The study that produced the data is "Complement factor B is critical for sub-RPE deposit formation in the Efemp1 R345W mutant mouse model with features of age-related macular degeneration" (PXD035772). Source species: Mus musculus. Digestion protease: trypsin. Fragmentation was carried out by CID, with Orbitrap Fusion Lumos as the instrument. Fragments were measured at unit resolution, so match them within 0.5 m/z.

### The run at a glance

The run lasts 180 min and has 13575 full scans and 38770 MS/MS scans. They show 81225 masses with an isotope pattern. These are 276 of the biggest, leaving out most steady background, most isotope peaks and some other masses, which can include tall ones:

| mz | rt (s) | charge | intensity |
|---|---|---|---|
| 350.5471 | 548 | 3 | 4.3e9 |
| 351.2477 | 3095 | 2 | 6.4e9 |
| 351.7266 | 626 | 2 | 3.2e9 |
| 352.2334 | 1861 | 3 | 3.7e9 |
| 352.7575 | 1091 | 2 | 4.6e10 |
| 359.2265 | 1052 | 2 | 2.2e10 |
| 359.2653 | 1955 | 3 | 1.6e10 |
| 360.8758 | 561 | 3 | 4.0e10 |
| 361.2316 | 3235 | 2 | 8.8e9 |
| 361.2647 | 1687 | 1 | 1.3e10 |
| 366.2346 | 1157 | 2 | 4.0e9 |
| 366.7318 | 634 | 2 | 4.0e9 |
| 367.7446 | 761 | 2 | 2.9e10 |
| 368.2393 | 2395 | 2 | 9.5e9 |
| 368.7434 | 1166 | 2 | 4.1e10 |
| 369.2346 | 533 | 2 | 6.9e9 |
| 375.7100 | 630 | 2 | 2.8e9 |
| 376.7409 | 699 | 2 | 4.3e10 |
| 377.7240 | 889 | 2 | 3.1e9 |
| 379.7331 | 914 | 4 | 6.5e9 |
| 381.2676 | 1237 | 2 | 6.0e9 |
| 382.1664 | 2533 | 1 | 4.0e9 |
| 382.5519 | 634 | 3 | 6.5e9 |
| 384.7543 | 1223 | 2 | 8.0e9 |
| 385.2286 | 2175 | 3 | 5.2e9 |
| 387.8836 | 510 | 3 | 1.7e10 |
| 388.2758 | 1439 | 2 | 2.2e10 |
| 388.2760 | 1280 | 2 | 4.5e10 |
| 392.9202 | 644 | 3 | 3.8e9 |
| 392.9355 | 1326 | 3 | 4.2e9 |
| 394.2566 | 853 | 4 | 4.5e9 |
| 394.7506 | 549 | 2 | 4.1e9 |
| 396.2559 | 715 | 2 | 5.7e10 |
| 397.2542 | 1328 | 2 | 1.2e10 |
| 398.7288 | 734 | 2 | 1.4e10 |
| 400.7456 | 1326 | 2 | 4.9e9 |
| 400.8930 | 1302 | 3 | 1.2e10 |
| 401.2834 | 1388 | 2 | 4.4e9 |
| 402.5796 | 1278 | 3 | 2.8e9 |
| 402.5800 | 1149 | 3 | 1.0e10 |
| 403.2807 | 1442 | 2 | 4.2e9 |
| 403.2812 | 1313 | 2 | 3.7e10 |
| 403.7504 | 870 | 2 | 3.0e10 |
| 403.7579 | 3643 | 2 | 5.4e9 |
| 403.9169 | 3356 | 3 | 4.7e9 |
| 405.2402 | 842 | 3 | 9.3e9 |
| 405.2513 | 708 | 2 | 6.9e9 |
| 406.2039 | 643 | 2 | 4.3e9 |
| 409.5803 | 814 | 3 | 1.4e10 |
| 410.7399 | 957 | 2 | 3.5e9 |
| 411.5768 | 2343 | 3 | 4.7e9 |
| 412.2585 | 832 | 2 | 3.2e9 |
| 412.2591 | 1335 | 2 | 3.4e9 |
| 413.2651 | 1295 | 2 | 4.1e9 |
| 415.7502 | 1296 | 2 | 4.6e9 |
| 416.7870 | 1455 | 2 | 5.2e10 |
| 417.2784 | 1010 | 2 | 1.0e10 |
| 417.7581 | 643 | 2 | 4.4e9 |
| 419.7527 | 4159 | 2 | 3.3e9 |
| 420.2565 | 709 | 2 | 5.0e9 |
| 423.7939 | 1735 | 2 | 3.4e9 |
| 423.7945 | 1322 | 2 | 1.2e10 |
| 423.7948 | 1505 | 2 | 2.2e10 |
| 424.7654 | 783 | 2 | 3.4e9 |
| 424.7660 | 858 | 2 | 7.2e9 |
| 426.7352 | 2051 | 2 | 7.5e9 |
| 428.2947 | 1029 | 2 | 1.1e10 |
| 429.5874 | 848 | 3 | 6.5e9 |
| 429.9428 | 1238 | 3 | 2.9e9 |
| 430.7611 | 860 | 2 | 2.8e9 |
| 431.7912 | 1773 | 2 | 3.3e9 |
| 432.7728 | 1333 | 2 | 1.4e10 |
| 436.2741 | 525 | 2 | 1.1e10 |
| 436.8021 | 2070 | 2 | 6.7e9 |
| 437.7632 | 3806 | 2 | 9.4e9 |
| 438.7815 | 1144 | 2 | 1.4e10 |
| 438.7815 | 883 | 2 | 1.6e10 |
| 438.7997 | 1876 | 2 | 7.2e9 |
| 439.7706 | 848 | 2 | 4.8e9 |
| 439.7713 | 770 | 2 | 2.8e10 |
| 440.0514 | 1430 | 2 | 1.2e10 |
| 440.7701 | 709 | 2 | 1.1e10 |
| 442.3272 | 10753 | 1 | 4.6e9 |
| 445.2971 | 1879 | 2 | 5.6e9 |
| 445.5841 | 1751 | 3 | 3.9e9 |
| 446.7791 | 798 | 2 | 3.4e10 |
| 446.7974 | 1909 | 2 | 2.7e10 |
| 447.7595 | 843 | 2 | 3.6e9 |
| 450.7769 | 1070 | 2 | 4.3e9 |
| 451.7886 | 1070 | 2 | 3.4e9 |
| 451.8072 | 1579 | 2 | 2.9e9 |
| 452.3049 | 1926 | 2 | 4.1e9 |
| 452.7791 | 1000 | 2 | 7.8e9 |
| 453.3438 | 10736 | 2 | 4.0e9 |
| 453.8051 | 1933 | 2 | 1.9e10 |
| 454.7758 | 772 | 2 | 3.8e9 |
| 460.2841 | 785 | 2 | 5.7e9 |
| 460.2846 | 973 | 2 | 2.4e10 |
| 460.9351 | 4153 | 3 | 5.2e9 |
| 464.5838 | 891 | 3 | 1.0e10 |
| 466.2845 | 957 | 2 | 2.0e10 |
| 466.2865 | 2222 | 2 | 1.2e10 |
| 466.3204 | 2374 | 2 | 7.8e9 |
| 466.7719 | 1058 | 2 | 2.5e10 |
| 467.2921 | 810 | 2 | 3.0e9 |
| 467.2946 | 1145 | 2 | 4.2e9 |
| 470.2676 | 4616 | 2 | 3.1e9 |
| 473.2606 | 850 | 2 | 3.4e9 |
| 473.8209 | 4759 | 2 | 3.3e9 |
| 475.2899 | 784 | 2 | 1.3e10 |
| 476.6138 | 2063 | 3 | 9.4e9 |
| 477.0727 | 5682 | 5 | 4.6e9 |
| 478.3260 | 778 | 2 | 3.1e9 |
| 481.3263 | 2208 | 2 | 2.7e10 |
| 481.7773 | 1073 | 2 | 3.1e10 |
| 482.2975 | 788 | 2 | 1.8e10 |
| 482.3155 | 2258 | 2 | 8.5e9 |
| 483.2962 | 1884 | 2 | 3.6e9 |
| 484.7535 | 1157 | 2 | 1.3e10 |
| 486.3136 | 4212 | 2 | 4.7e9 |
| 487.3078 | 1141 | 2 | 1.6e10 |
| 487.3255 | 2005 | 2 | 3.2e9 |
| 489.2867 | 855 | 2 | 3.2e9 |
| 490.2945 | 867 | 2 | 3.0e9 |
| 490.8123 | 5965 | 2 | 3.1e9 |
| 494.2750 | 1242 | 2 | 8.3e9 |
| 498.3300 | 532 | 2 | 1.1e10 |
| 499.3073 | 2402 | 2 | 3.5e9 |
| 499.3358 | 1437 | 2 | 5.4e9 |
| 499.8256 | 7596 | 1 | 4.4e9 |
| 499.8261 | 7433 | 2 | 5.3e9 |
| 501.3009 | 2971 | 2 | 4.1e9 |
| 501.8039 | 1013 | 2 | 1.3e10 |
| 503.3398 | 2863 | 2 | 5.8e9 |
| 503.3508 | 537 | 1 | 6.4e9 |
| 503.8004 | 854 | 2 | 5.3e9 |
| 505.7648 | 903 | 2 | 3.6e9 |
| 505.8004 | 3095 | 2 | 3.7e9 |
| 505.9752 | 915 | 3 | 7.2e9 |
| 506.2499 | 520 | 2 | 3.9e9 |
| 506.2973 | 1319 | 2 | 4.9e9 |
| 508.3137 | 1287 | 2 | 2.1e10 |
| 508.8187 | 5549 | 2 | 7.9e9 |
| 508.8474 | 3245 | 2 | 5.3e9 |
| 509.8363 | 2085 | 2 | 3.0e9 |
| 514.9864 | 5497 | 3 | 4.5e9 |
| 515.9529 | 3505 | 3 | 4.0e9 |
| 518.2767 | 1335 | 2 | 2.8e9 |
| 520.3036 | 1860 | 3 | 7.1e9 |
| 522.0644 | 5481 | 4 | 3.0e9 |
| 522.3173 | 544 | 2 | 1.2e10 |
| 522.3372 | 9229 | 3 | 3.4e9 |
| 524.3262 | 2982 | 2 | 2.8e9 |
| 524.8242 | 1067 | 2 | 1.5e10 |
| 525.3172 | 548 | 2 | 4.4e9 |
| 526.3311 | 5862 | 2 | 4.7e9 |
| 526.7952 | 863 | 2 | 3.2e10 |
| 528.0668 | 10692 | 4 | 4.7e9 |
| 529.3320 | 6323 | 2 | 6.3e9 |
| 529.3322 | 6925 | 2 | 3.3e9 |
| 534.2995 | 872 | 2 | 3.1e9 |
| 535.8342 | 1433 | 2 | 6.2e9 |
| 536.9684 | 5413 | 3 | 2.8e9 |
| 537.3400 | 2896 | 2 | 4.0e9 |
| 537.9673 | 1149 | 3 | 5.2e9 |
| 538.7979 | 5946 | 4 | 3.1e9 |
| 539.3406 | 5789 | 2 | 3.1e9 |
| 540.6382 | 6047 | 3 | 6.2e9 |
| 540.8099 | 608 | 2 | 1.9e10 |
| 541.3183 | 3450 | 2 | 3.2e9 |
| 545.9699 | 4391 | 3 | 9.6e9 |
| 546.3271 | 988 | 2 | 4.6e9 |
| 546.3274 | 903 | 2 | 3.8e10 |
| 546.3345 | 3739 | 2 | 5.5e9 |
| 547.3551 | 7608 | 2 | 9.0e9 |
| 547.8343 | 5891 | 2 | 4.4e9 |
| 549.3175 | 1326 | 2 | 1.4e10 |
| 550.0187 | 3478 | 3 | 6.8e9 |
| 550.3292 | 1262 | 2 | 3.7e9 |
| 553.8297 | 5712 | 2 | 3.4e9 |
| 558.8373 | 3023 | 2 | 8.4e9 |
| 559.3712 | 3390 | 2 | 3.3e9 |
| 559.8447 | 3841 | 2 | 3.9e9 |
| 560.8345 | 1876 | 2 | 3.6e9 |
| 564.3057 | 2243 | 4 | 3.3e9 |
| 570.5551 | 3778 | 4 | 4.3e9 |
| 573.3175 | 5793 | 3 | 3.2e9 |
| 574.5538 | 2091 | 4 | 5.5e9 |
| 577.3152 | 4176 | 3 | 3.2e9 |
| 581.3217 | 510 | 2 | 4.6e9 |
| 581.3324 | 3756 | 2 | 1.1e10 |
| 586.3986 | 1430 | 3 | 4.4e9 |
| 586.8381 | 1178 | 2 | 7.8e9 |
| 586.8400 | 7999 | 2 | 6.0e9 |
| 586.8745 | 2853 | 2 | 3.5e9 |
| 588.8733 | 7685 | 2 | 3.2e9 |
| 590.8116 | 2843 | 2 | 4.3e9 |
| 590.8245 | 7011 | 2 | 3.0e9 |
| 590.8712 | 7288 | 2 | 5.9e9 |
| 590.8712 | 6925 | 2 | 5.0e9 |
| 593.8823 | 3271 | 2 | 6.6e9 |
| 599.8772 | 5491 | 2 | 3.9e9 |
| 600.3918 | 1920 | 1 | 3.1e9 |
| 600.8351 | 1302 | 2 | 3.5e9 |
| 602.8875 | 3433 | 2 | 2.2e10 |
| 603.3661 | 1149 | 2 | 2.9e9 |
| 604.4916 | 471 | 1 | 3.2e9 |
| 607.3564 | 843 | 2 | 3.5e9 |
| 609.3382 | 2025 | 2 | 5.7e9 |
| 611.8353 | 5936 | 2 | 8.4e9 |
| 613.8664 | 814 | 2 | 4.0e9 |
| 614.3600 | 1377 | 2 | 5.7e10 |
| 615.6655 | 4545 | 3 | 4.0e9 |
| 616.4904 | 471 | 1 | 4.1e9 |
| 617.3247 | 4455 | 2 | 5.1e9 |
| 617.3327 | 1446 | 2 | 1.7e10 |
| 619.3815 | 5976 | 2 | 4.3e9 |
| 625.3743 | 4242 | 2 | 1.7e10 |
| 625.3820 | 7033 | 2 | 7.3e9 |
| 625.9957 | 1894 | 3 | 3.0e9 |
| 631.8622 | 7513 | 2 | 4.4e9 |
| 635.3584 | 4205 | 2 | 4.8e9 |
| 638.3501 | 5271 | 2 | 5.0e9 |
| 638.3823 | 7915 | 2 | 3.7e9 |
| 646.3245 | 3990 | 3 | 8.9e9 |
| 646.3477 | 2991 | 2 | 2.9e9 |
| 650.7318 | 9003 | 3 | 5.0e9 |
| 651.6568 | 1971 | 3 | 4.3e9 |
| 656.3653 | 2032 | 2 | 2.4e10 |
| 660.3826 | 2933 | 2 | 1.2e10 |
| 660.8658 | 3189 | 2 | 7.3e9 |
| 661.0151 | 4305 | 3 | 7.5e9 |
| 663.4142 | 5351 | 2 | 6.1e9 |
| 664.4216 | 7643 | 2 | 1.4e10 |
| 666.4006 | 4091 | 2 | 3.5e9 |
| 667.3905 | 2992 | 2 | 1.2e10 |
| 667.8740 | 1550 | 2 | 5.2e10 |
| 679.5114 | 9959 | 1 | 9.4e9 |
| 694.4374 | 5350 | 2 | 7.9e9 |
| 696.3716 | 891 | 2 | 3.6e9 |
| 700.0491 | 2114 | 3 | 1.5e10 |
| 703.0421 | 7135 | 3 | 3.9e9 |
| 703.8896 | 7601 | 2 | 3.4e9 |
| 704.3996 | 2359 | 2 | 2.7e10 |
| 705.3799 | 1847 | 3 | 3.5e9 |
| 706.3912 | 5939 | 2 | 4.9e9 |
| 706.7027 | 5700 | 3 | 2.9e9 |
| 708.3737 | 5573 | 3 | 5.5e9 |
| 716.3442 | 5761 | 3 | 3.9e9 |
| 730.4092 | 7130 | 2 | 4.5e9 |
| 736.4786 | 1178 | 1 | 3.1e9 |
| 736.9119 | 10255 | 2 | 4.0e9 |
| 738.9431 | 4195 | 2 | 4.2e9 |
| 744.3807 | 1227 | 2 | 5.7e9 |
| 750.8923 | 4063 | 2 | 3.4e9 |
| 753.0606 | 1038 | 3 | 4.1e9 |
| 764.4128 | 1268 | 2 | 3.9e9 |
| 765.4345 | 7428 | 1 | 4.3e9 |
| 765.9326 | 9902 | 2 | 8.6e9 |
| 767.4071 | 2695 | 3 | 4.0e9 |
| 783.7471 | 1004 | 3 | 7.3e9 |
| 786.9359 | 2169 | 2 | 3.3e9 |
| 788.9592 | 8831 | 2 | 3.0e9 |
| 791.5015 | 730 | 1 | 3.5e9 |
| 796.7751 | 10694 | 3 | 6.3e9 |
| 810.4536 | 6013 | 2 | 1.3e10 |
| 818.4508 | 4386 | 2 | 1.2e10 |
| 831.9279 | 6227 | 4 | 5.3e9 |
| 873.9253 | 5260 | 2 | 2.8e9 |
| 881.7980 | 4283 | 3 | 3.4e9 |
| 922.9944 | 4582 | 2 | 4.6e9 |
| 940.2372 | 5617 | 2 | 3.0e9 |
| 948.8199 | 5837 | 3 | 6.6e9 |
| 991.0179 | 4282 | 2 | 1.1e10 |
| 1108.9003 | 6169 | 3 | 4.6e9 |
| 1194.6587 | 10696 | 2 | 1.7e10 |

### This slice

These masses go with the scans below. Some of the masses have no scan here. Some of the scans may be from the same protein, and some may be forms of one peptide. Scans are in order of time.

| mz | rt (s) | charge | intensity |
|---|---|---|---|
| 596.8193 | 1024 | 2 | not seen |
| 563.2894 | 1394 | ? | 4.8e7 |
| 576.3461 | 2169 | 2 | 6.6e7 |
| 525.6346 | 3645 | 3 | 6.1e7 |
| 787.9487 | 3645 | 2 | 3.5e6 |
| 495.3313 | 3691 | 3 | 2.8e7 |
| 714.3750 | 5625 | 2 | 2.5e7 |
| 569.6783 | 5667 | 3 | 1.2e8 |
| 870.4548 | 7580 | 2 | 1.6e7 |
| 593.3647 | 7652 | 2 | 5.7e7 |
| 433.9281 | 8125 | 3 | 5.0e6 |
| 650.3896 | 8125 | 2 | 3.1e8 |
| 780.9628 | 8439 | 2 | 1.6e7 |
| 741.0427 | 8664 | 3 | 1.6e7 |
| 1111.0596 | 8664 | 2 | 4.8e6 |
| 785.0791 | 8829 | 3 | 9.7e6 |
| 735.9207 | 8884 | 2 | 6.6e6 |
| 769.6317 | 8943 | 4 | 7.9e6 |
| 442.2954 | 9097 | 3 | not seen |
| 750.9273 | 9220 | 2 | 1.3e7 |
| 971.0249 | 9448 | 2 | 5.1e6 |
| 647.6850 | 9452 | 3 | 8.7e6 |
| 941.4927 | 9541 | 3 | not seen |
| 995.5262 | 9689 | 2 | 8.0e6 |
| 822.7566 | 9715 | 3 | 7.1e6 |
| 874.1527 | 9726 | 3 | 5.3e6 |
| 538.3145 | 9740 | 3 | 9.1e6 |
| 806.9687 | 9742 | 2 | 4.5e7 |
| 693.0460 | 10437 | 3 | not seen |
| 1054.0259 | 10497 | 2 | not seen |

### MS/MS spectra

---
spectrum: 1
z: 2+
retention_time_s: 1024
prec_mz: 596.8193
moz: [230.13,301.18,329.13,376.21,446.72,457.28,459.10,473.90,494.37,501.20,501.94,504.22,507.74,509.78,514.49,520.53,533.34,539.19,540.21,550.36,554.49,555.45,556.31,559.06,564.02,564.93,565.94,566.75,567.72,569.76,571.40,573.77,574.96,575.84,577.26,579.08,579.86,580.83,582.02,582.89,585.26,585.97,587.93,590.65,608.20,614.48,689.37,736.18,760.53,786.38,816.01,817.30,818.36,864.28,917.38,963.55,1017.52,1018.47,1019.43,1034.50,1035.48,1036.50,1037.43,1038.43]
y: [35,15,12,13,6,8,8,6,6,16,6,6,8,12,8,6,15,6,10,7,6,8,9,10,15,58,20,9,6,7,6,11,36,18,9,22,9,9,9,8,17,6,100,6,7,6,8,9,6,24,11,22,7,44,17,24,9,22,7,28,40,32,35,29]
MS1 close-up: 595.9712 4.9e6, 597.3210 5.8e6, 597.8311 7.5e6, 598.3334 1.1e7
Assigned peaks: 587.93 precursor-H2O(2+), 864.28 y7, 786.38 b5, 1018.47 b7, 585.26 b3, 917.38 b6, 301.18 a1, 329.13 b1, 736.18 y6, 457.28 b2, 608.20 y5, 1019.43 b7 iso1, 504.22 y4-NH3
Hits:
1. [TMT6plex]-VQQSNMTR [secure, 98%]

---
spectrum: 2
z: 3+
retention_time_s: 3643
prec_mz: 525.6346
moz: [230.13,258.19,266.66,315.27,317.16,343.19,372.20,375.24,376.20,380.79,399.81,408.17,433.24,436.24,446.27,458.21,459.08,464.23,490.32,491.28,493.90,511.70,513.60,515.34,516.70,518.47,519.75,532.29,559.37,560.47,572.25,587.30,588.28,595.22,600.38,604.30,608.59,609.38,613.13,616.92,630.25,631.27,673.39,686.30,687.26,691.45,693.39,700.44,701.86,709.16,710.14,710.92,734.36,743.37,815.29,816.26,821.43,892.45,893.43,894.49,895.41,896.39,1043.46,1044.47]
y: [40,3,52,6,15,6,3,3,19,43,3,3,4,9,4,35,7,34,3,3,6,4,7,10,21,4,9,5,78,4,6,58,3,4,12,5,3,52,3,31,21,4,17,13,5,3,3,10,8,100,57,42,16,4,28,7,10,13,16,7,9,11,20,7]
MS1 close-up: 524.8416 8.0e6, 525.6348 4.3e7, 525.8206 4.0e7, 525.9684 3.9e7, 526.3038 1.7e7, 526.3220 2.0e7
Assigned peaks: 559.37 y8(2+), 266.66 y2(2+), 380.79 y4(2+), 458.21 b2, 616.92 y9(2+), 815.29 b6, 630.25 y3-NH3, 1043.46 b8, 376.20 y1, 686.30 b5, 600.38 b9(2+), 515.34 b3 or y2-NH3, 436.24 y5-H2O(2+), 519.75 precursor-H2O(3+), 1044.47 b8 iso1, 459.08 b2 iso1, 816.26 b6 iso1, 343.19 b1, 572.25 b4, 532.29 y2, 687.26 b5 iso1, 743.37 y4-NH3, 631.27 y3-NH3 iso1, 408.17 b6(2+)
Hits:
1. [TMT6plex]-IDGGNELDRK[TMT6plex] [secure, 99%]

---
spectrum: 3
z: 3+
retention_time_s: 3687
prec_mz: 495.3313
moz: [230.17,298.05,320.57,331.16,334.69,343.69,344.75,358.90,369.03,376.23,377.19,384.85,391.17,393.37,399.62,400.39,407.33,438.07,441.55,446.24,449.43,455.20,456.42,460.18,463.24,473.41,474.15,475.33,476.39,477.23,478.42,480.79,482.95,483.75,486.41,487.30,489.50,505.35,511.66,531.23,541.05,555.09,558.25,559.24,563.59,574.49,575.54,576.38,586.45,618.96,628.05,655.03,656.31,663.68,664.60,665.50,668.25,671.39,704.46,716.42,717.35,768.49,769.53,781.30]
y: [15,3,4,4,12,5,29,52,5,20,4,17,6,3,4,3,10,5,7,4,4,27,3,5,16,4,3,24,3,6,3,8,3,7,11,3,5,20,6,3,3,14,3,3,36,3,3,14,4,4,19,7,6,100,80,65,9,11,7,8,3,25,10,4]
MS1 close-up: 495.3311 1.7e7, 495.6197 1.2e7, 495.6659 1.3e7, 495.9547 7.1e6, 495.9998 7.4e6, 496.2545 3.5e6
Assigned peaks: 358.90 b2(2+), 563.59 y6(2+), 768.49 y5, 475.33 y2, 505.35 b5(2+), 376.23 y1, 384.85 y5(2+), 555.09 b6(2+), 671.39 y4, 407.33 b3(2+), 769.53 y5 iso1, 716.42 b2, 377.19 y1 iso1, 331.16 a1, 717.35 b2 iso1, 476.39 y2 iso1
Hits:
1. [TMT6plex]-EK[TMT6plex]PPVVK[TMT6plex] [secure, 99%]

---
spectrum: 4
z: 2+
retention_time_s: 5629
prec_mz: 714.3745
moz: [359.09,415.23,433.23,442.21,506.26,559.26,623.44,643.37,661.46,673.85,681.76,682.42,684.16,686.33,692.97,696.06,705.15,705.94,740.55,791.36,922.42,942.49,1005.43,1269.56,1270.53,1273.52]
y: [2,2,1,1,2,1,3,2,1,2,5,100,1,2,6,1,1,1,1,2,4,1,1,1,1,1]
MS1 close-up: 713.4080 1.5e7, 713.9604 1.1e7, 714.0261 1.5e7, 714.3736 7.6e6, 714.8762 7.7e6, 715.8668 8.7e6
Assigned peaks: 922.42 y6
Hits:
1. [TMT6plex]-EM[Oxidation]PNMFGK[TMT6plex] [probable, 90%]

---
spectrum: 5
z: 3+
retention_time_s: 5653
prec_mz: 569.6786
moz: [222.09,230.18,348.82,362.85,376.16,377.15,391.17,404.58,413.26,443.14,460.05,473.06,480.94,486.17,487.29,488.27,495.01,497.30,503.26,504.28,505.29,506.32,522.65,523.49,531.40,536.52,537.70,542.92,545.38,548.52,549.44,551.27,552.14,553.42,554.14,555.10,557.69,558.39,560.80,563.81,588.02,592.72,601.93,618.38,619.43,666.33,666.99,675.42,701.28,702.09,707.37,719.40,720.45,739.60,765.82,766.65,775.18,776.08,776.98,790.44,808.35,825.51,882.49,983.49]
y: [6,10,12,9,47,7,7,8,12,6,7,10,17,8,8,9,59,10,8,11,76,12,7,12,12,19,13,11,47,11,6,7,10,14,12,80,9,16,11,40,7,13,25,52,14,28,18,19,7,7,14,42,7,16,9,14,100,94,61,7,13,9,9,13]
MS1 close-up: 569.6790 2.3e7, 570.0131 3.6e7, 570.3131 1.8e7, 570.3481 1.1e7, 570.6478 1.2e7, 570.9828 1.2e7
Assigned peaks: 505.29 y2, 495.01 b7(2+), 618.38 y3, 376.16 y1, 545.38 b8(2+), 719.40 y4, 563.81 precursor-H2O(3+), 666.33 b10(2+), 601.93 b9(2+), 619.43 y3 iso1, 983.49 y6, 506.32 y2 iso1, 413.26 b6(2+), 497.30 b3-NH3, 882.49 y5, 825.51 b6, 488.27 y2-NH3, 362.85 b5(2+), 487.29 y2-H2O, 702.09 y10-H2O(2+), 377.15 y1 iso1, 720.45 y4 iso1, 222.09 b2(2+), 443.14 b2
Hits:
1. [TMT6plex]-GRAPLTYTLEK[TMT6plex] [secure, 99%]

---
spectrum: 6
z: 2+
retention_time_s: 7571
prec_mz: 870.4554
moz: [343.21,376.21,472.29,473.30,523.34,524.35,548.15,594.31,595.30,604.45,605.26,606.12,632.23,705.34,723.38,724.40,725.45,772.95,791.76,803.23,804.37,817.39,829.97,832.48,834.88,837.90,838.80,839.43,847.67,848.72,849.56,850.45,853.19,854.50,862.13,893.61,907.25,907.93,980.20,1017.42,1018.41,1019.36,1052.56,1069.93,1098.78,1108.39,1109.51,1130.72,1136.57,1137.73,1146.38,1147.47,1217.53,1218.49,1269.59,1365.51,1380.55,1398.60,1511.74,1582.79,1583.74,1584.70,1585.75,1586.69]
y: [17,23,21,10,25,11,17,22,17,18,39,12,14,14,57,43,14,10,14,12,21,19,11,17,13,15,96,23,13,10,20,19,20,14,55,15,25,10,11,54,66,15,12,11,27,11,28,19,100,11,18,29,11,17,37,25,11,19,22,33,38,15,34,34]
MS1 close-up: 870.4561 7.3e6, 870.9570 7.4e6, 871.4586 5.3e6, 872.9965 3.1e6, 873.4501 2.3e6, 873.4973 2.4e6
Assigned peaks: 723.38 y4, 1017.42 b7, 523.34 y2, 376.21 y1, 594.31 y3, 472.29 b2, 604.45 a3, 1146.38 b8, 343.21 b1, 632.23 b3, 705.34 y4-H2O, 803.23 b5, 1217.53 b9, 1380.55 y10-NH3, 524.35 y2 iso1
Hits:
1. [TMT6plex]-LEC[Carbamidomethyl]GNVDEAFK[TMT6plex] [secure, 99%]

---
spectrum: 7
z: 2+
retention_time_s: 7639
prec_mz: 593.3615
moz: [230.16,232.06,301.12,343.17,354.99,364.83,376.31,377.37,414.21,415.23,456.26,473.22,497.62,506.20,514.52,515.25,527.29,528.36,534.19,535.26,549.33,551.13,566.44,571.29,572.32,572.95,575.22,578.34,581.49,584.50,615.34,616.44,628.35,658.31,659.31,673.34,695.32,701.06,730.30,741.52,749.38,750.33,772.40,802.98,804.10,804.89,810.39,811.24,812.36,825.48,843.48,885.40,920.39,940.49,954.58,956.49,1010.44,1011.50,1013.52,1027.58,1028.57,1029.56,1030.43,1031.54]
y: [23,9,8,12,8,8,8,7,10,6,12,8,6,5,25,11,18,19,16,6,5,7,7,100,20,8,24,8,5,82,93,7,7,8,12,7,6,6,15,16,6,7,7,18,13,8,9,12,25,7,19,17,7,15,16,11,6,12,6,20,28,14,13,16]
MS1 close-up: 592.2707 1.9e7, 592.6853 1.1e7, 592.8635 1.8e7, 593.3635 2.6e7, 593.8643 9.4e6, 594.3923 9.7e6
Assigned peaks: 571.29 b3, 615.34 y6, 584.50 precursor-H2O(2+), 812.36 b6, 572.32 b3 iso1, 843.48 y8, 741.52 b5, 940.49 b7, 730.30 y7, 456.26 b2, 343.17 b1, 1011.50 b8, 628.35 b4, 825.48 y8-H2O, 616.44 y6 iso1
Hits:
1. [TMT6plex]-LLDGLAQAR [secure, 99%]

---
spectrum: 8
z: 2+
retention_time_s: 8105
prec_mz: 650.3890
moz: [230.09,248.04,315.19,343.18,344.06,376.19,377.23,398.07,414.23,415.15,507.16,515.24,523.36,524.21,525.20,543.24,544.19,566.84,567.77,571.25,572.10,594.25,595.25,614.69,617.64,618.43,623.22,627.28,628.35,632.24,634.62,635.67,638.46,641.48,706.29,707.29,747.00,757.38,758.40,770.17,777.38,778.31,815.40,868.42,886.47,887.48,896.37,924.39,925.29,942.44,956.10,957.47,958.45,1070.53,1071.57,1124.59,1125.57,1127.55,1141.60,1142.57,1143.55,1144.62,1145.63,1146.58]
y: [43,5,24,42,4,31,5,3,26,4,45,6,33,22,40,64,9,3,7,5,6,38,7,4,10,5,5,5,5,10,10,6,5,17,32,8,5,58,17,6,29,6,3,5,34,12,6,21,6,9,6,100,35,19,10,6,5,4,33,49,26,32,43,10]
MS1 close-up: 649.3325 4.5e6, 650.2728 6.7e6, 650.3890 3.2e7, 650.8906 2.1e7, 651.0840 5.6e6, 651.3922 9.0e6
Assigned peaks: 957.47 y6, 543.24 b3, 757.38 y4, 343.18 b1, 525.20 b3-H2O, 594.25 y3, 958.45 y6 iso1, 886.47 y5, 523.36 y2, 706.29 b4, 376.19 y1, 777.38 b5, 414.23 b2, 315.19 a1, 924.39 b6, 641.48 precursor-H2O(2+), 758.40 y4 iso1, 887.48 y5 iso1, 544.19 b3 iso1, 707.29 b4 iso1, 595.25 y3 iso1, 515.24 a3, 925.29 b6 iso1, 778.31 b5 iso1, 377.23 y1 iso1, 868.42 y5-H2O, 415.15 b2 iso1
Hits:
1. [TMT6plex]-IAEYAFK[TMT6plex] [secure, 99%]

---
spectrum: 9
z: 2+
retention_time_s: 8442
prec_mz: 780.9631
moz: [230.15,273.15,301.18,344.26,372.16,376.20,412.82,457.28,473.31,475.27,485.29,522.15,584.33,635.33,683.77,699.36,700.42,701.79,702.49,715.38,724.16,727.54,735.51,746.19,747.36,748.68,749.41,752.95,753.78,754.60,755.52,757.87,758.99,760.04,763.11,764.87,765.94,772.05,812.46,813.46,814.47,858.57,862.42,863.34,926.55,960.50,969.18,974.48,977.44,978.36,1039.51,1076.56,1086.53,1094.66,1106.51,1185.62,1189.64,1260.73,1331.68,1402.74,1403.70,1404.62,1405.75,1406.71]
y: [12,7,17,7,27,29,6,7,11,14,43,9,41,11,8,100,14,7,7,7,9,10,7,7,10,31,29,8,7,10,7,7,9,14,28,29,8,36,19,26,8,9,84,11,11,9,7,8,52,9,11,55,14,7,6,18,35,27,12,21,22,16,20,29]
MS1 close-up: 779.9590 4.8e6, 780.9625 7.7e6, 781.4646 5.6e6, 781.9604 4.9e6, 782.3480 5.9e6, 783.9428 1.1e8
Assigned peaks: 699.36 b5, 862.42 y5, 1076.56 y7, 977.44 y6, 485.29 b3, 584.33 b4, 772.05 precursor-H2O(2+), 1189.64 y8, 749.41 y4, 376.20 y1, 1260.73 y9, 372.16 b2, 812.46 b6, 1185.62 b9, 301.18 b1, 475.27 y2, 1086.53 b8, 700.42 b5 iso1, 926.55 b7, 635.33 y3, 863.34 y5 iso1, 960.50 y6-NH3, 978.36 y6 iso1, 273.15 a1, 344.26 a2
Hits:
1. [TMT6plex]-AALVDINC[Carbamidomethyl]VK[TMT6plex] [secure, 99%]

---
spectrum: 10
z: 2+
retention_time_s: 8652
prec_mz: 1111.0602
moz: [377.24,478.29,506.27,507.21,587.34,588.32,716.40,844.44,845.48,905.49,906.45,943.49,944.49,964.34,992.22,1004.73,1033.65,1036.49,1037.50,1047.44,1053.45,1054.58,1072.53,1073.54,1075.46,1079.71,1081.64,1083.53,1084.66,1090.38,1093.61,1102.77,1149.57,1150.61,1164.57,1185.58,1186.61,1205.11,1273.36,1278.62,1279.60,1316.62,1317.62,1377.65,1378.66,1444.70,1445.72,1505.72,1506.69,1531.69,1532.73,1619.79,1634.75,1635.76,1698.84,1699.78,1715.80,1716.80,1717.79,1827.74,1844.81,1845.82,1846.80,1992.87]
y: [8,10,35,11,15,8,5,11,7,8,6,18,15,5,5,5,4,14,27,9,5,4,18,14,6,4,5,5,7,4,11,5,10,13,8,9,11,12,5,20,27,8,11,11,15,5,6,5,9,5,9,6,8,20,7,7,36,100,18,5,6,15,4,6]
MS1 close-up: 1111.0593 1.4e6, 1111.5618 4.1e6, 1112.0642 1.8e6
Assigned peaks: 1715.80 y15, 506.27 b2, 1278.62 b9, 943.49 y8, 1072.53 y9, 587.34 y5, 1073.54 y9 iso1, 1036.49 b7, 507.21 b2 iso1, 1377.65 b10, 844.44 y7, 1149.57 b8, 478.29 a2, 1185.58 y10, 1634.75 b12, 905.49 b6, 1316.62 y11, 377.24 b1, 588.32 y5 iso1, 1698.84 y15-NH3, 1699.78 y15-NH3 iso1, 845.48 y7 iso1, 1844.81 y16, 716.40 y6, 1505.72 b11, 1444.70 y12, 1531.69 y13
Hits:
1. [TMT6plex]-FEPSSQMIEVQEGQNLR [secure, 99%]

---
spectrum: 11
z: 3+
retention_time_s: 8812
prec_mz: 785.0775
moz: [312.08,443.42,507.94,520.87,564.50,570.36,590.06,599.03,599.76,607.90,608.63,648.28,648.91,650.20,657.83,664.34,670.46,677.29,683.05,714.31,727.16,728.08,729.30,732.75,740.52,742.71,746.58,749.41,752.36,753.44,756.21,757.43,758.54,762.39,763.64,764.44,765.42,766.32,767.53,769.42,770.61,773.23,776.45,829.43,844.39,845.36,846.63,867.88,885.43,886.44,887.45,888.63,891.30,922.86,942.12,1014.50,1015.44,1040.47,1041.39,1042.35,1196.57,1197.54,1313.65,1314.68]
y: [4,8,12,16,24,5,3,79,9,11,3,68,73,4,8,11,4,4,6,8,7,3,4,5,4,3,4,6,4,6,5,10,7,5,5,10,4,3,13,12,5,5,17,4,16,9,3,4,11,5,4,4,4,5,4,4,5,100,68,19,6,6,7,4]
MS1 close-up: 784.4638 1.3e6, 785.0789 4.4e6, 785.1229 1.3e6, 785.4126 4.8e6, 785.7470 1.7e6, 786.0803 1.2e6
Assigned peaks: 1040.47 y10, 599.03 b10-H2O(2+), 1041.39 y10 iso1, 648.28 b11-H2O(2+), 564.50 b9(2+), 844.39 y8, 520.87 y10(2+), 507.94 b8(2+), 769.42 b6-NH3, 607.90 b10(2+), 885.43 b7, 845.36 y8 iso1, 1313.65 b11, 886.44 b7 iso1, 570.36 y11(2+), 770.61 b6-NH3 iso1, 1014.50 b8, 1314.68 b11 iso1, 670.46 y13(2+)
Hits:
1. [TMT6plex]-QSVANGVEISVPVPSDADSPR [probable, 90%]

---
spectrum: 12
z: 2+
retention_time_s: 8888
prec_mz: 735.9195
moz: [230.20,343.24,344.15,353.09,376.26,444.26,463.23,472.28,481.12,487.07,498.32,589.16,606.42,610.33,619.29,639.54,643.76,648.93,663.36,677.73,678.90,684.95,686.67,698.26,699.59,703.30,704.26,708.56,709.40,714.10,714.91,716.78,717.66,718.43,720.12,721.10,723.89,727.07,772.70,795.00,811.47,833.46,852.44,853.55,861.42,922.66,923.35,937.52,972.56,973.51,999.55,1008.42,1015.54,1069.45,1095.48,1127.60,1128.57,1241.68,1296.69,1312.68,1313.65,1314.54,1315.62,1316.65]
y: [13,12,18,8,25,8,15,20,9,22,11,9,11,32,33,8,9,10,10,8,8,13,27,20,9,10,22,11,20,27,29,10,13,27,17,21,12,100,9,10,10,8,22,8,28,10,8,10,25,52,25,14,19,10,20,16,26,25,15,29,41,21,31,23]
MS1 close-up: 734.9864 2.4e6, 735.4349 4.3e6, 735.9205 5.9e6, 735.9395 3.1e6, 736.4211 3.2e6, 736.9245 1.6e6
Assigned peaks: 727.07 precursor-H2O(2+), 619.29 b3, 610.33 y3, 861.42 b5, 999.55 y6, 376.26 y1, 852.44 y5, 472.28 b2, 1095.48 b7, 344.15 b1, 1127.60 y7, 463.23 y2, 1008.42 b6, 833.46 a5, 853.55 y5 iso1, 444.26 a2
Hits:
1. [TMT6plex]-NQFLEFSK[TMT6plex] [probable, 95%]

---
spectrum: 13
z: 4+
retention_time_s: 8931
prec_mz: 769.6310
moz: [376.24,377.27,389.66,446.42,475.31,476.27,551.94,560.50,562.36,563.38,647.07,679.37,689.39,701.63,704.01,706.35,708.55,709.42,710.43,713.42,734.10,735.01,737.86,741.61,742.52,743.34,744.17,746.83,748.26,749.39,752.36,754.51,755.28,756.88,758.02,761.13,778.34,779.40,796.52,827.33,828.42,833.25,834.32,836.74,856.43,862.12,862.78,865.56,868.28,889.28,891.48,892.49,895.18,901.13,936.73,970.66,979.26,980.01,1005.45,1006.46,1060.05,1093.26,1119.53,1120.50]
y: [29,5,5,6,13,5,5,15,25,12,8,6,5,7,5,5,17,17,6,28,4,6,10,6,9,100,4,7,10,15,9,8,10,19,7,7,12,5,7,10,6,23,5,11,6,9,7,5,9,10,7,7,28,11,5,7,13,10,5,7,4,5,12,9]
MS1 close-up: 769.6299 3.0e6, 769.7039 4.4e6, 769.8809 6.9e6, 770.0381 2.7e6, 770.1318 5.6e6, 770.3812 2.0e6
Assigned peaks: 376.24 y1, 562.36 y3, 709.42 y4, 475.31 y2, 778.34 b5, 1119.53 b8, 563.38 y3 iso1, 836.74 b13(2+), 1120.50 b8 iso1, 891.48 b6, 796.52 y5, 710.43 y4 iso1, 679.37 b4, 1005.45 b7, 476.27 y2 iso1, 377.27 y1 iso1
Hits:
1. [TMT6plex]-SSFQVLNNPQAQQGC[Carbamidomethyl]SC[Carbamidomethyl]GSSFSVK[TMT6plex] [probable, 90%]

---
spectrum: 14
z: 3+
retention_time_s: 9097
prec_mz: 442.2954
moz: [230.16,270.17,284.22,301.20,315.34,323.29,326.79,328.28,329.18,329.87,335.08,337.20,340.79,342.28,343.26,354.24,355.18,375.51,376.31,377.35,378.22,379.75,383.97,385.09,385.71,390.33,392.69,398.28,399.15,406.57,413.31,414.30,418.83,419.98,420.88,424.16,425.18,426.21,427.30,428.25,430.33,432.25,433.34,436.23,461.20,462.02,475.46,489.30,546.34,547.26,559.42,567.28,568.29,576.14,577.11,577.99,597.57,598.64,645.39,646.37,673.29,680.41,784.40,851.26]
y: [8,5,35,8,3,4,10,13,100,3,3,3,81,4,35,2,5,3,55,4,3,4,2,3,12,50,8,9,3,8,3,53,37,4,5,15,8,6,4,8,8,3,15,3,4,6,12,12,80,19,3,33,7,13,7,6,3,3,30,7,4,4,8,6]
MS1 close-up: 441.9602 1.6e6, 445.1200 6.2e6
Assigned peaks: 340.79 b4(2+), 546.34 y3, 376.31 y1, 414.30 b2, 390.33 b5(2+), 418.83 b6(2+), 284.22 b3(2+), 567.28 b3, 645.39 y4, 547.26 y3 iso1, 489.30 y2, 475.46 b7(2+), 301.20 b1, 646.37 y4 iso1, 568.29 b3 iso1, 377.35 y1 iso1, 379.75 y5(2+), 323.29 y4(2+), 680.41 b4
Hits:
1. [TMT6plex]-ALH[Oxidation]LVGLK[TMT6plex] [favoured, 75%]

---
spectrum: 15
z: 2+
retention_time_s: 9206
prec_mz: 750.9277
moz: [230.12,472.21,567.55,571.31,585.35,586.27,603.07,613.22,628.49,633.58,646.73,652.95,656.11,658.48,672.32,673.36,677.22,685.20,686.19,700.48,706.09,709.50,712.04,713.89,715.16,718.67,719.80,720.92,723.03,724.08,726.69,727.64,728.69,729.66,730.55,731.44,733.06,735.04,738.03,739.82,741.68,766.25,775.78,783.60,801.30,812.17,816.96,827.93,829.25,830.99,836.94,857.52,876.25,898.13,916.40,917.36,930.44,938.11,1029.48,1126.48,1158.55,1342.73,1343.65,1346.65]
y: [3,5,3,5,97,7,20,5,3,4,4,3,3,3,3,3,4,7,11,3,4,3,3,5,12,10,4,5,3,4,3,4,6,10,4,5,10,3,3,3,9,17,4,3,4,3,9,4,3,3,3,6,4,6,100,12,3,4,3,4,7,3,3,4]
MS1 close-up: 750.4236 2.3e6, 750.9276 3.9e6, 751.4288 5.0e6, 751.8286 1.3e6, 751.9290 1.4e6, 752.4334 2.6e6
Assigned peaks: 916.40 b6, 585.35 y5, 917.36 b6 iso1, 741.68 precursor-H2O(2+), 586.27 y5 iso1, 1158.55 y10, 472.21 b2, 571.31 b3, 801.30 b5, 1126.48 b8, 672.32 b4, 700.48 y6, 930.44 y8, 1029.48 y9
Hits:
1. [TMT6plex]-LEVTEDPLLSR [secure, 99%]

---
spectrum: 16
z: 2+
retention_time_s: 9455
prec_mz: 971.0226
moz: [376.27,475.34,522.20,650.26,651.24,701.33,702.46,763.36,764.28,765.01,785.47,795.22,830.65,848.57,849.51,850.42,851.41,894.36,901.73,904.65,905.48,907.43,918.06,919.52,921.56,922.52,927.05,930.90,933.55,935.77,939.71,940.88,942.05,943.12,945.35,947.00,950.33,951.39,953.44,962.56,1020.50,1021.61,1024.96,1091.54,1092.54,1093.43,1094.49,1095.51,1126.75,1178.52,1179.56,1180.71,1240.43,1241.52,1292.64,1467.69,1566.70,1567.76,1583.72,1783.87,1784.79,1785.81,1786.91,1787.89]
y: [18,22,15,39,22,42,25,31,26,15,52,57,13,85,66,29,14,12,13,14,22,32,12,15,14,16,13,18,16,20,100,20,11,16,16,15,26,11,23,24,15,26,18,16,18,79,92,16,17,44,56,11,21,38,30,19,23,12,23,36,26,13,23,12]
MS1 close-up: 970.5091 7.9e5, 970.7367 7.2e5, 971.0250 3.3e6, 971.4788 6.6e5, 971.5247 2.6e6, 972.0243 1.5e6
Assigned peaks: 848.57 y5, 1093.43 b8, 1178.52 y9, 701.33 y4, 650.26 b3, 763.36 b4, 850.42 b5, 475.34 y2, 1240.43 b9, 376.27 y1, 1091.54 y8, 1020.50 y7, 522.20 b2, 921.56 b6, 851.41 b5 iso1
Hits:
1. [TMT6plex]-EYQISAGDFPEVK[TMT6plex] [secure, 99%]

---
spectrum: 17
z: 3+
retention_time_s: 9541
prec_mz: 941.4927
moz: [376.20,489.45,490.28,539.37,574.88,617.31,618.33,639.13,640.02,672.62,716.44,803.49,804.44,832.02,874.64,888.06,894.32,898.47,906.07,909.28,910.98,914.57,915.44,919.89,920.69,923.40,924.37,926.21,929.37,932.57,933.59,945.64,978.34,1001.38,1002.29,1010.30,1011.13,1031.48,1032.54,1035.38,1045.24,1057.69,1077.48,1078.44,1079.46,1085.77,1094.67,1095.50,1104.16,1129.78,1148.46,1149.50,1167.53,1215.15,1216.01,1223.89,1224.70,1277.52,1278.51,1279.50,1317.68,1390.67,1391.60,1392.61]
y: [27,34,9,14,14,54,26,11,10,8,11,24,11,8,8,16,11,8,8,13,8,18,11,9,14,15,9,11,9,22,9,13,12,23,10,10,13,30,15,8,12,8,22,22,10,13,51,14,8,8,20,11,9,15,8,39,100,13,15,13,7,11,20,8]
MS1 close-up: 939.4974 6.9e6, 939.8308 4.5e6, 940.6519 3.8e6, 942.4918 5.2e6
Assigned peaks: 617.31 y3, 1223.89 b21(2+), 489.45 y2, 1031.48 y7, 376.20 y1, 618.33 y3 iso1, 803.49 y5, 932.57 y6, 1077.48 b8, 1148.46 b9, 1032.54 y7 iso1, 945.64 b16(2+), 1277.52 b10, 978.34 b7, 716.44 y4, 1149.50 b9 iso1, 1390.67 b11, 804.44 y5 iso1, 1167.53 b20(2+), 490.28 y2 iso1, 933.59 y6 iso1, 832.02 b14(2+), 1317.68 y10
Hits:
1. [TMT6plex]-M[Oxidation]ESADQAVAELNGTQVESVQLK[TMT6plex] picked at isotope +1 [probable, 85%]

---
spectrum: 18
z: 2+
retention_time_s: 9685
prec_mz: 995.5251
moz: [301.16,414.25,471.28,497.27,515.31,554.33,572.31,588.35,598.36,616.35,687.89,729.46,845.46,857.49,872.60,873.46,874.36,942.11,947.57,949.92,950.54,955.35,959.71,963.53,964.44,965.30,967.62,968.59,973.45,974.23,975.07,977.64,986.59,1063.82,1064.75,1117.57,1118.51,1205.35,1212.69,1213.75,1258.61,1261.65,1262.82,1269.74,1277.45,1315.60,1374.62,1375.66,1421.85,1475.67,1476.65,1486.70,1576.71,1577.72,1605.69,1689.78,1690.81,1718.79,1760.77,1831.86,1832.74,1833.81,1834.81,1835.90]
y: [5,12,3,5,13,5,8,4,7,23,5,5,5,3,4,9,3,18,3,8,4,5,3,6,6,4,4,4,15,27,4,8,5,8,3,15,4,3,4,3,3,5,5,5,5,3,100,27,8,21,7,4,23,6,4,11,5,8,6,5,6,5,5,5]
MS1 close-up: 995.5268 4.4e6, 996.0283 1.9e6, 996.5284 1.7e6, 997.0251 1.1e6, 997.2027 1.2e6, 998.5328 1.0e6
Assigned peaks: 1374.62 y11, 1375.66 y11 iso1, 616.35 b4 or y5, 1576.71 y13, 1475.67 y12, 1117.57 y9, 515.31 b3, 414.25 b2, 1689.78 y14, 873.46 b6, 1718.79 b13, 1476.65 y12 iso1, 1261.65 b9, 986.59 precursor-H2O(2+), 729.46 y6, 1277.45 y10, 687.89 y11(2+), 497.27 b3-H2O, 1262.82 b9 iso1, 301.16 b1, 1118.51 y9 iso1, 588.35 a4, 1605.69 b12, 857.49 y7, 874.36 b6 iso1
Hits:
1. [TMT6plex]-ALTTPC[Carbamidomethyl]PYQLC[Carbamidomethyl]ALPR [secure, 99%]

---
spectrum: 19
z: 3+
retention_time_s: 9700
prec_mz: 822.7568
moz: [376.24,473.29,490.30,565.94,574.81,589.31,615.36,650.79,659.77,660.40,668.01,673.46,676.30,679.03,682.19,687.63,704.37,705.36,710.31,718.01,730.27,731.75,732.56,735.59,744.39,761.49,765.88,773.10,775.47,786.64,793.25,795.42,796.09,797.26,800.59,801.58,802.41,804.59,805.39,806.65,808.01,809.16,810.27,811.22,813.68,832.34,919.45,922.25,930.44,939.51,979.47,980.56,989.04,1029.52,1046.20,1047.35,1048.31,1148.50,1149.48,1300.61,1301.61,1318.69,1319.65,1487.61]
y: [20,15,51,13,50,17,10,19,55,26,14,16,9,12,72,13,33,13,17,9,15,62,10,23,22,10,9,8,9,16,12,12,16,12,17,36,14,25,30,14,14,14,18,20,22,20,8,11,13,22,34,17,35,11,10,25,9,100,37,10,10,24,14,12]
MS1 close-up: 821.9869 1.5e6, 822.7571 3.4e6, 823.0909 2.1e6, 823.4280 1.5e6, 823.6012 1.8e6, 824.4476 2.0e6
Assigned peaks: 1148.50 b8, 659.77 y9(2+), 490.30 y2, 574.81 b8(2+), 1149.48 b8 iso1, 989.04 b15(2+), 979.47 y6, 704.37 y4, 805.39 b5, 1047.35 b7, 1318.69 y9, 939.51 b14(2+), 744.39 b11(2+), 832.34 y5, 376.24 y1, 980.56 y6 iso1, 710.31 y10(2+), 589.31 y3, 473.29 y2-NH3, 1319.65 y9 iso1, 565.94 b8-H2O(2+), 930.44 b14-H2O(2+), 705.36 y4 iso1, 1487.61 b11, 1029.52 b7-H2O, 1046.20 b16(2+), 1048.31 b7 iso1, 676.30 b4, 919.45 b6
Hits:
1. [TMT6plex]-DAM[Oxidation]LENQTPELFQDVNK[TMT6plex] [secure, 99%]

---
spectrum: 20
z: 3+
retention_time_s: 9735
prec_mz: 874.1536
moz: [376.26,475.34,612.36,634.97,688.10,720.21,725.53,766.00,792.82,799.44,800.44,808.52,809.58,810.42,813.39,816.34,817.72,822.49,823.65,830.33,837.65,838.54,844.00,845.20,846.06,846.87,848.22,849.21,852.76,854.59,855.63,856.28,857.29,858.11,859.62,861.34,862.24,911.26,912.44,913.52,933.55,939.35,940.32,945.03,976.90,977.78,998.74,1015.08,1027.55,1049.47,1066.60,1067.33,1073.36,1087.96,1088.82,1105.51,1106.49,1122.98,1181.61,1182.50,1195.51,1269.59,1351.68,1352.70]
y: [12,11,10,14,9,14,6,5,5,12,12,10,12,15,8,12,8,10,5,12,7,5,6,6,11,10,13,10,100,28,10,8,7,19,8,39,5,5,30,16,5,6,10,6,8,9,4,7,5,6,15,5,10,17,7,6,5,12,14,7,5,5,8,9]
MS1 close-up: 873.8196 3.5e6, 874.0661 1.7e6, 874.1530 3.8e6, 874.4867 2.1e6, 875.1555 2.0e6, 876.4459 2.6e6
Assigned peaks: 912.44 b6, 854.59 y14(2+), 913.52 b6 iso1, 1066.60 b8, 634.97 y9(2+), 720.21 y11(2+), 1181.61 b9, 376.26 y1, 1122.98 b19(2+), 799.44 b5, 475.34 y2, 1073.36 b18(2+), 612.36 y3, 1351.68 b11, 1182.50 b9 iso1, 725.53 y4, 1027.55 y17(2+), 911.26 y15(2+)
Hits:
1. [TMT6plex]-HTVTMIPGDGIGPELM[Oxidation]LHVK[TMT6plex] picked at isotope +1 [favoured, 70%]
2. [TMT6plex]-HTVTMIPGDGIGP[Oxidation]ELMLHVK[TMT6plex] picked at isotope +1 [outside chance, 25%]
The doubt is over which residue is modified.

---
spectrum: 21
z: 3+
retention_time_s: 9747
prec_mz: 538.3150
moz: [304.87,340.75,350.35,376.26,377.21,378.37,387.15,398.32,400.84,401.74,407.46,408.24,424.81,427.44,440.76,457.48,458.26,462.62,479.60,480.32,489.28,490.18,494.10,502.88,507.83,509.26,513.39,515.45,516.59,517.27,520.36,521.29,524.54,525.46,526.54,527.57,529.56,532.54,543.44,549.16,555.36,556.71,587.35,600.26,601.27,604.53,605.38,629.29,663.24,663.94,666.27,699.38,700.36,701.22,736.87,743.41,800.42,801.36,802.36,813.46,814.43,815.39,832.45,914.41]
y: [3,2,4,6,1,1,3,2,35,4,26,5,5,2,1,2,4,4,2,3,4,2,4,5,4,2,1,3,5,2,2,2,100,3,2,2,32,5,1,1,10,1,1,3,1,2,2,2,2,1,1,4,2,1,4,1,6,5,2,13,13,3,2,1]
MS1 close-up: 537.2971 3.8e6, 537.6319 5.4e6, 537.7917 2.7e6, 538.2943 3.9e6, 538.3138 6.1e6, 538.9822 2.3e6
Assigned peaks: 400.84 b5(2+), 407.46 y7(2+), 813.46 y7, 555.36 b8-H2O(2+), 800.42 b5, 699.38 b4, 387.15 y3, 600.26 b3, 700.36 b4 iso1, 601.27 b3 iso1
Hits:
1. [TMT6plex]-IPC[Carbamidomethyl]VTPETVVIR [probable, 90%]

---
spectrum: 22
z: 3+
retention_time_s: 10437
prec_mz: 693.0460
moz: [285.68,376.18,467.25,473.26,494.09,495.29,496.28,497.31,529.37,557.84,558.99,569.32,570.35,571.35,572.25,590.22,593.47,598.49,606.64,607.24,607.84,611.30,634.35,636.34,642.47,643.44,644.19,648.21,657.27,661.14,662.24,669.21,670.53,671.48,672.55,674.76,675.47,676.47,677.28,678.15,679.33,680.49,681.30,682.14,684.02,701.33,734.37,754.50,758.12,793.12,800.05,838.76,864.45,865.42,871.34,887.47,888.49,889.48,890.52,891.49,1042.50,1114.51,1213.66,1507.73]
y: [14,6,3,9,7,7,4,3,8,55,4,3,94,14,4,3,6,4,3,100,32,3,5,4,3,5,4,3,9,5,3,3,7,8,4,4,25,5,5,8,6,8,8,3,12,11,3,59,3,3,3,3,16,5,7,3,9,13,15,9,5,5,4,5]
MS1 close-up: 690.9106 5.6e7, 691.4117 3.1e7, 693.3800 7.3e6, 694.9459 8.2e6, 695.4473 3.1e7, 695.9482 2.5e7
Assigned peaks: 607.24 b10(2+), 570.35 y3, 754.50 b12(2+), 557.84 b9(2+), 864.45 y5, 285.68 y3(2+), 571.35 y3 iso1, 701.33 y4, 473.26 y2, 529.37 b8(2+), 871.34 b6, 376.18 y1, 1114.51 b9, 865.42 y5 iso1, 1507.73 b12, 1213.66 b10, 590.22 b3, 669.21 b4-H2O
Hits:
1. [TMT6plex]-TC[Carbamidomethyl]VPALDAGVYMPPK[TMT6plex] [secure, 99%]

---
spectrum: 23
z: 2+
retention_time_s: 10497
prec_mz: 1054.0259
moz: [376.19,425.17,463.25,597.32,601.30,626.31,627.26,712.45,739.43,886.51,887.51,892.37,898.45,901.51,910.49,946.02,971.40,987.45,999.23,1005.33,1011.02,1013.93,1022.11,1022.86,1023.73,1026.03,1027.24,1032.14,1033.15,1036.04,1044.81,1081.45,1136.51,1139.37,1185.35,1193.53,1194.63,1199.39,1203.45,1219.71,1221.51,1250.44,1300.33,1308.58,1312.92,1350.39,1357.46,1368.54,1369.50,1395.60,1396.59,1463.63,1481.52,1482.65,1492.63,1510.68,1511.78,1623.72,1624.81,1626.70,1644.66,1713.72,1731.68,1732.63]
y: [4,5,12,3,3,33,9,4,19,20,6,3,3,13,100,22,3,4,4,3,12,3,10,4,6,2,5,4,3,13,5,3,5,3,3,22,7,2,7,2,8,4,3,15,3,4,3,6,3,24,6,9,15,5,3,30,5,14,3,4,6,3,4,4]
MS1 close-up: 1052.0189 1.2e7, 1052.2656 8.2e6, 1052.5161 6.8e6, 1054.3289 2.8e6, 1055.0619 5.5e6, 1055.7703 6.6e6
Assigned peaks: 910.49 y14(2+), 626.31 y3, 1510.68 y11, 1395.60 y10, 946.02 y15(2+), 1193.53 y8, 886.51 y5, 739.43 y4, 1308.58 y9, 1481.52 b14, 1623.72 y12, 901.51 y14-H2O(2+), 463.25 y2, 1463.63 b14-H2O, 627.26 y3 iso1, 1221.51 b12, 1194.63 y8 iso1, 1203.45 b12-H2O, 1396.59 y10 iso1, 1644.66 b15, 1368.54 b13, 887.51 y5 iso1, 1511.78 y11 iso1, 1136.51 y7, 1482.65 b14 iso1, 1732.63 b16 iso1, 1731.68 b16, 376.19 y1, 1626.70 b15-H2O, 1713.72 b16-H2O, 971.40 b10, 1369.50 b13 iso1, 1624.81 y12 iso1, 1492.63 y11-H2O
Hits:
1. DTAPVLDSDGSYFIYSK[TMT6plex] [secure, 99%]

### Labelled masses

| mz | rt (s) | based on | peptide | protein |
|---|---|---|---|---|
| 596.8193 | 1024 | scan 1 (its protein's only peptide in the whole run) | [TMT6plex]-VQQSNMTR | Gbp3 (rests on one peptide) |
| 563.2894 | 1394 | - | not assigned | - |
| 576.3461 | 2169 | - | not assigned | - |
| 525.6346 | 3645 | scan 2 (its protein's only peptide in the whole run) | [TMT6plex]-IDGGNELDRK[TMT6plex] | Lrba (rests on one peptide) |
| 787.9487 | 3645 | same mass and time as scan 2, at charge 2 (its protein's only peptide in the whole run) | [TMT6plex]-IDGGNELDRK[TMT6plex] | Lrba (rests on one peptide) |
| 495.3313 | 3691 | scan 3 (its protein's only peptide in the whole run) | [TMT6plex]-EK[TMT6plex]PPVVK[TMT6plex] | Cep135 (rests on one peptide) |
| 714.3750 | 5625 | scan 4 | [TMT6plex]-EM[Oxidation]PNMFGK[TMT6plex] | Ehd4 |
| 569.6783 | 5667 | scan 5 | [TMT6plex]-GRAPLTYTLEK[TMT6plex] | Myom3 |
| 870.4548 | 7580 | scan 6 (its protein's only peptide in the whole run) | [TMT6plex]-LEC[Carbamidomethyl]GNVDEAFK[TMT6plex] | Aox1 (rests on one peptide) |
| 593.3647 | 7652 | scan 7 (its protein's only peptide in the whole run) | [TMT6plex]-LLDGLAQAR | Plcb3 (rests on one peptide) |
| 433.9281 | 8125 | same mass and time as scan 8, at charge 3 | [TMT6plex]-IAEYAFK[TMT6plex] | Idh3g |
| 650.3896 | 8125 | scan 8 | [TMT6plex]-IAEYAFK[TMT6plex] | Idh3g |
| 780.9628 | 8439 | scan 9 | [TMT6plex]-AALVDINC[Carbamidomethyl]VK[TMT6plex] | Acsl4 |
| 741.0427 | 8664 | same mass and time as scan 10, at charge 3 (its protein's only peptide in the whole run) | [TMT6plex]-FEPSSQMIEVQEGQNLR | Nomo1 (rests on one peptide) |
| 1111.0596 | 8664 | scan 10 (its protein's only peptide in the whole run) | [TMT6plex]-FEPSSQMIEVQEGQNLR | Nomo1 (rests on one peptide) |
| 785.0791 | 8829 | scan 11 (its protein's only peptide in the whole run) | [TMT6plex]-QSVANGVEISVPVPSDADSPR | Ap1m2 (rests on one peptide) |
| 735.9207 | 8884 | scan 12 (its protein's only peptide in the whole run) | [TMT6plex]-NQFLEFSK[TMT6plex] | Ca4 (rests on one peptide) |
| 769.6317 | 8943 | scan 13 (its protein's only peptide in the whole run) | [TMT6plex]-SSFQVLNNPQAQQGC[Carbamidomethyl]SC[Carbamidomethyl]GSSFSVK[TMT6plex] | Isca2 (rests on one peptide) |
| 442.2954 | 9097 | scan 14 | [TMT6plex]-ALH[Oxidation]LVGLK[TMT6plex] (uncertain) | Fasn, if the peptide is right |
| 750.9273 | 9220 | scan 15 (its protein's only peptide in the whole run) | [TMT6plex]-LEVTEDPLLSR | Mxra8 (rests on one peptide) |
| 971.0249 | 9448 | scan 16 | [TMT6plex]-EYQISAGDFPEVK[TMT6plex] | Ehd4 |
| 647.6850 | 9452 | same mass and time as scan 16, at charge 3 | [TMT6plex]-EYQISAGDFPEVK[TMT6plex] | Ehd4 |
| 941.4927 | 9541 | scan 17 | [TMT6plex]-M[Oxidation]ESADQAVAELNGTQVESVQLK[TMT6plex] picked at isotope +1 | Nelfe |
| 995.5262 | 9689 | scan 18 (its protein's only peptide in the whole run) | [TMT6plex]-ALTTPC[Carbamidomethyl]PYQLC[Carbamidomethyl]ALPR | Cyp2d22 (rests on one peptide) |
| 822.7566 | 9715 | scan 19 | [TMT6plex]-DAM[Oxidation]LENQTPELFQDVNK[TMT6plex] | Fasn |
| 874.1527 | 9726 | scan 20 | [TMT6plex]-HTVTMIPGDGIGPELM[Oxidation]LHVK[TMT6plex] picked at isotope +1 (site uncertain) | Idh3g |
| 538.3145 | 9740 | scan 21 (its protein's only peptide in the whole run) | [TMT6plex]-IPC[Carbamidomethyl]VTPETVVIR | Ank1 (rests on one peptide) |
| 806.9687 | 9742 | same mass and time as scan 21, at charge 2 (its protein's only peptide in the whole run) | [TMT6plex]-IPC[Carbamidomethyl]VTPETVVIR | Ank1 (rests on one peptide) |
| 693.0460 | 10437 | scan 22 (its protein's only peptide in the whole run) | [TMT6plex]-TC[Carbamidomethyl]VPALDAGVYMPPK[TMT6plex] | Elp1 (rests on one peptide) |
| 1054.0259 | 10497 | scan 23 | DTAPVLDSDGSYFIYSK[TMT6plex] | Ighg2b |

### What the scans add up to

- Scans 4 and 16: 2 peptides of EH domain-containing protein 4 (Ehd4, Q9EQP2). These scans cover residues 320-327 and 348-360 of its 541 residues.
- Scans 8 and 20: 2 peptides of Isocitrate dehydrogenase [NAD] subunit gamma 1, mitochondrial (Idh3g, P70404). These scans cover residues 55-74 and 200-206 of its 393 residues.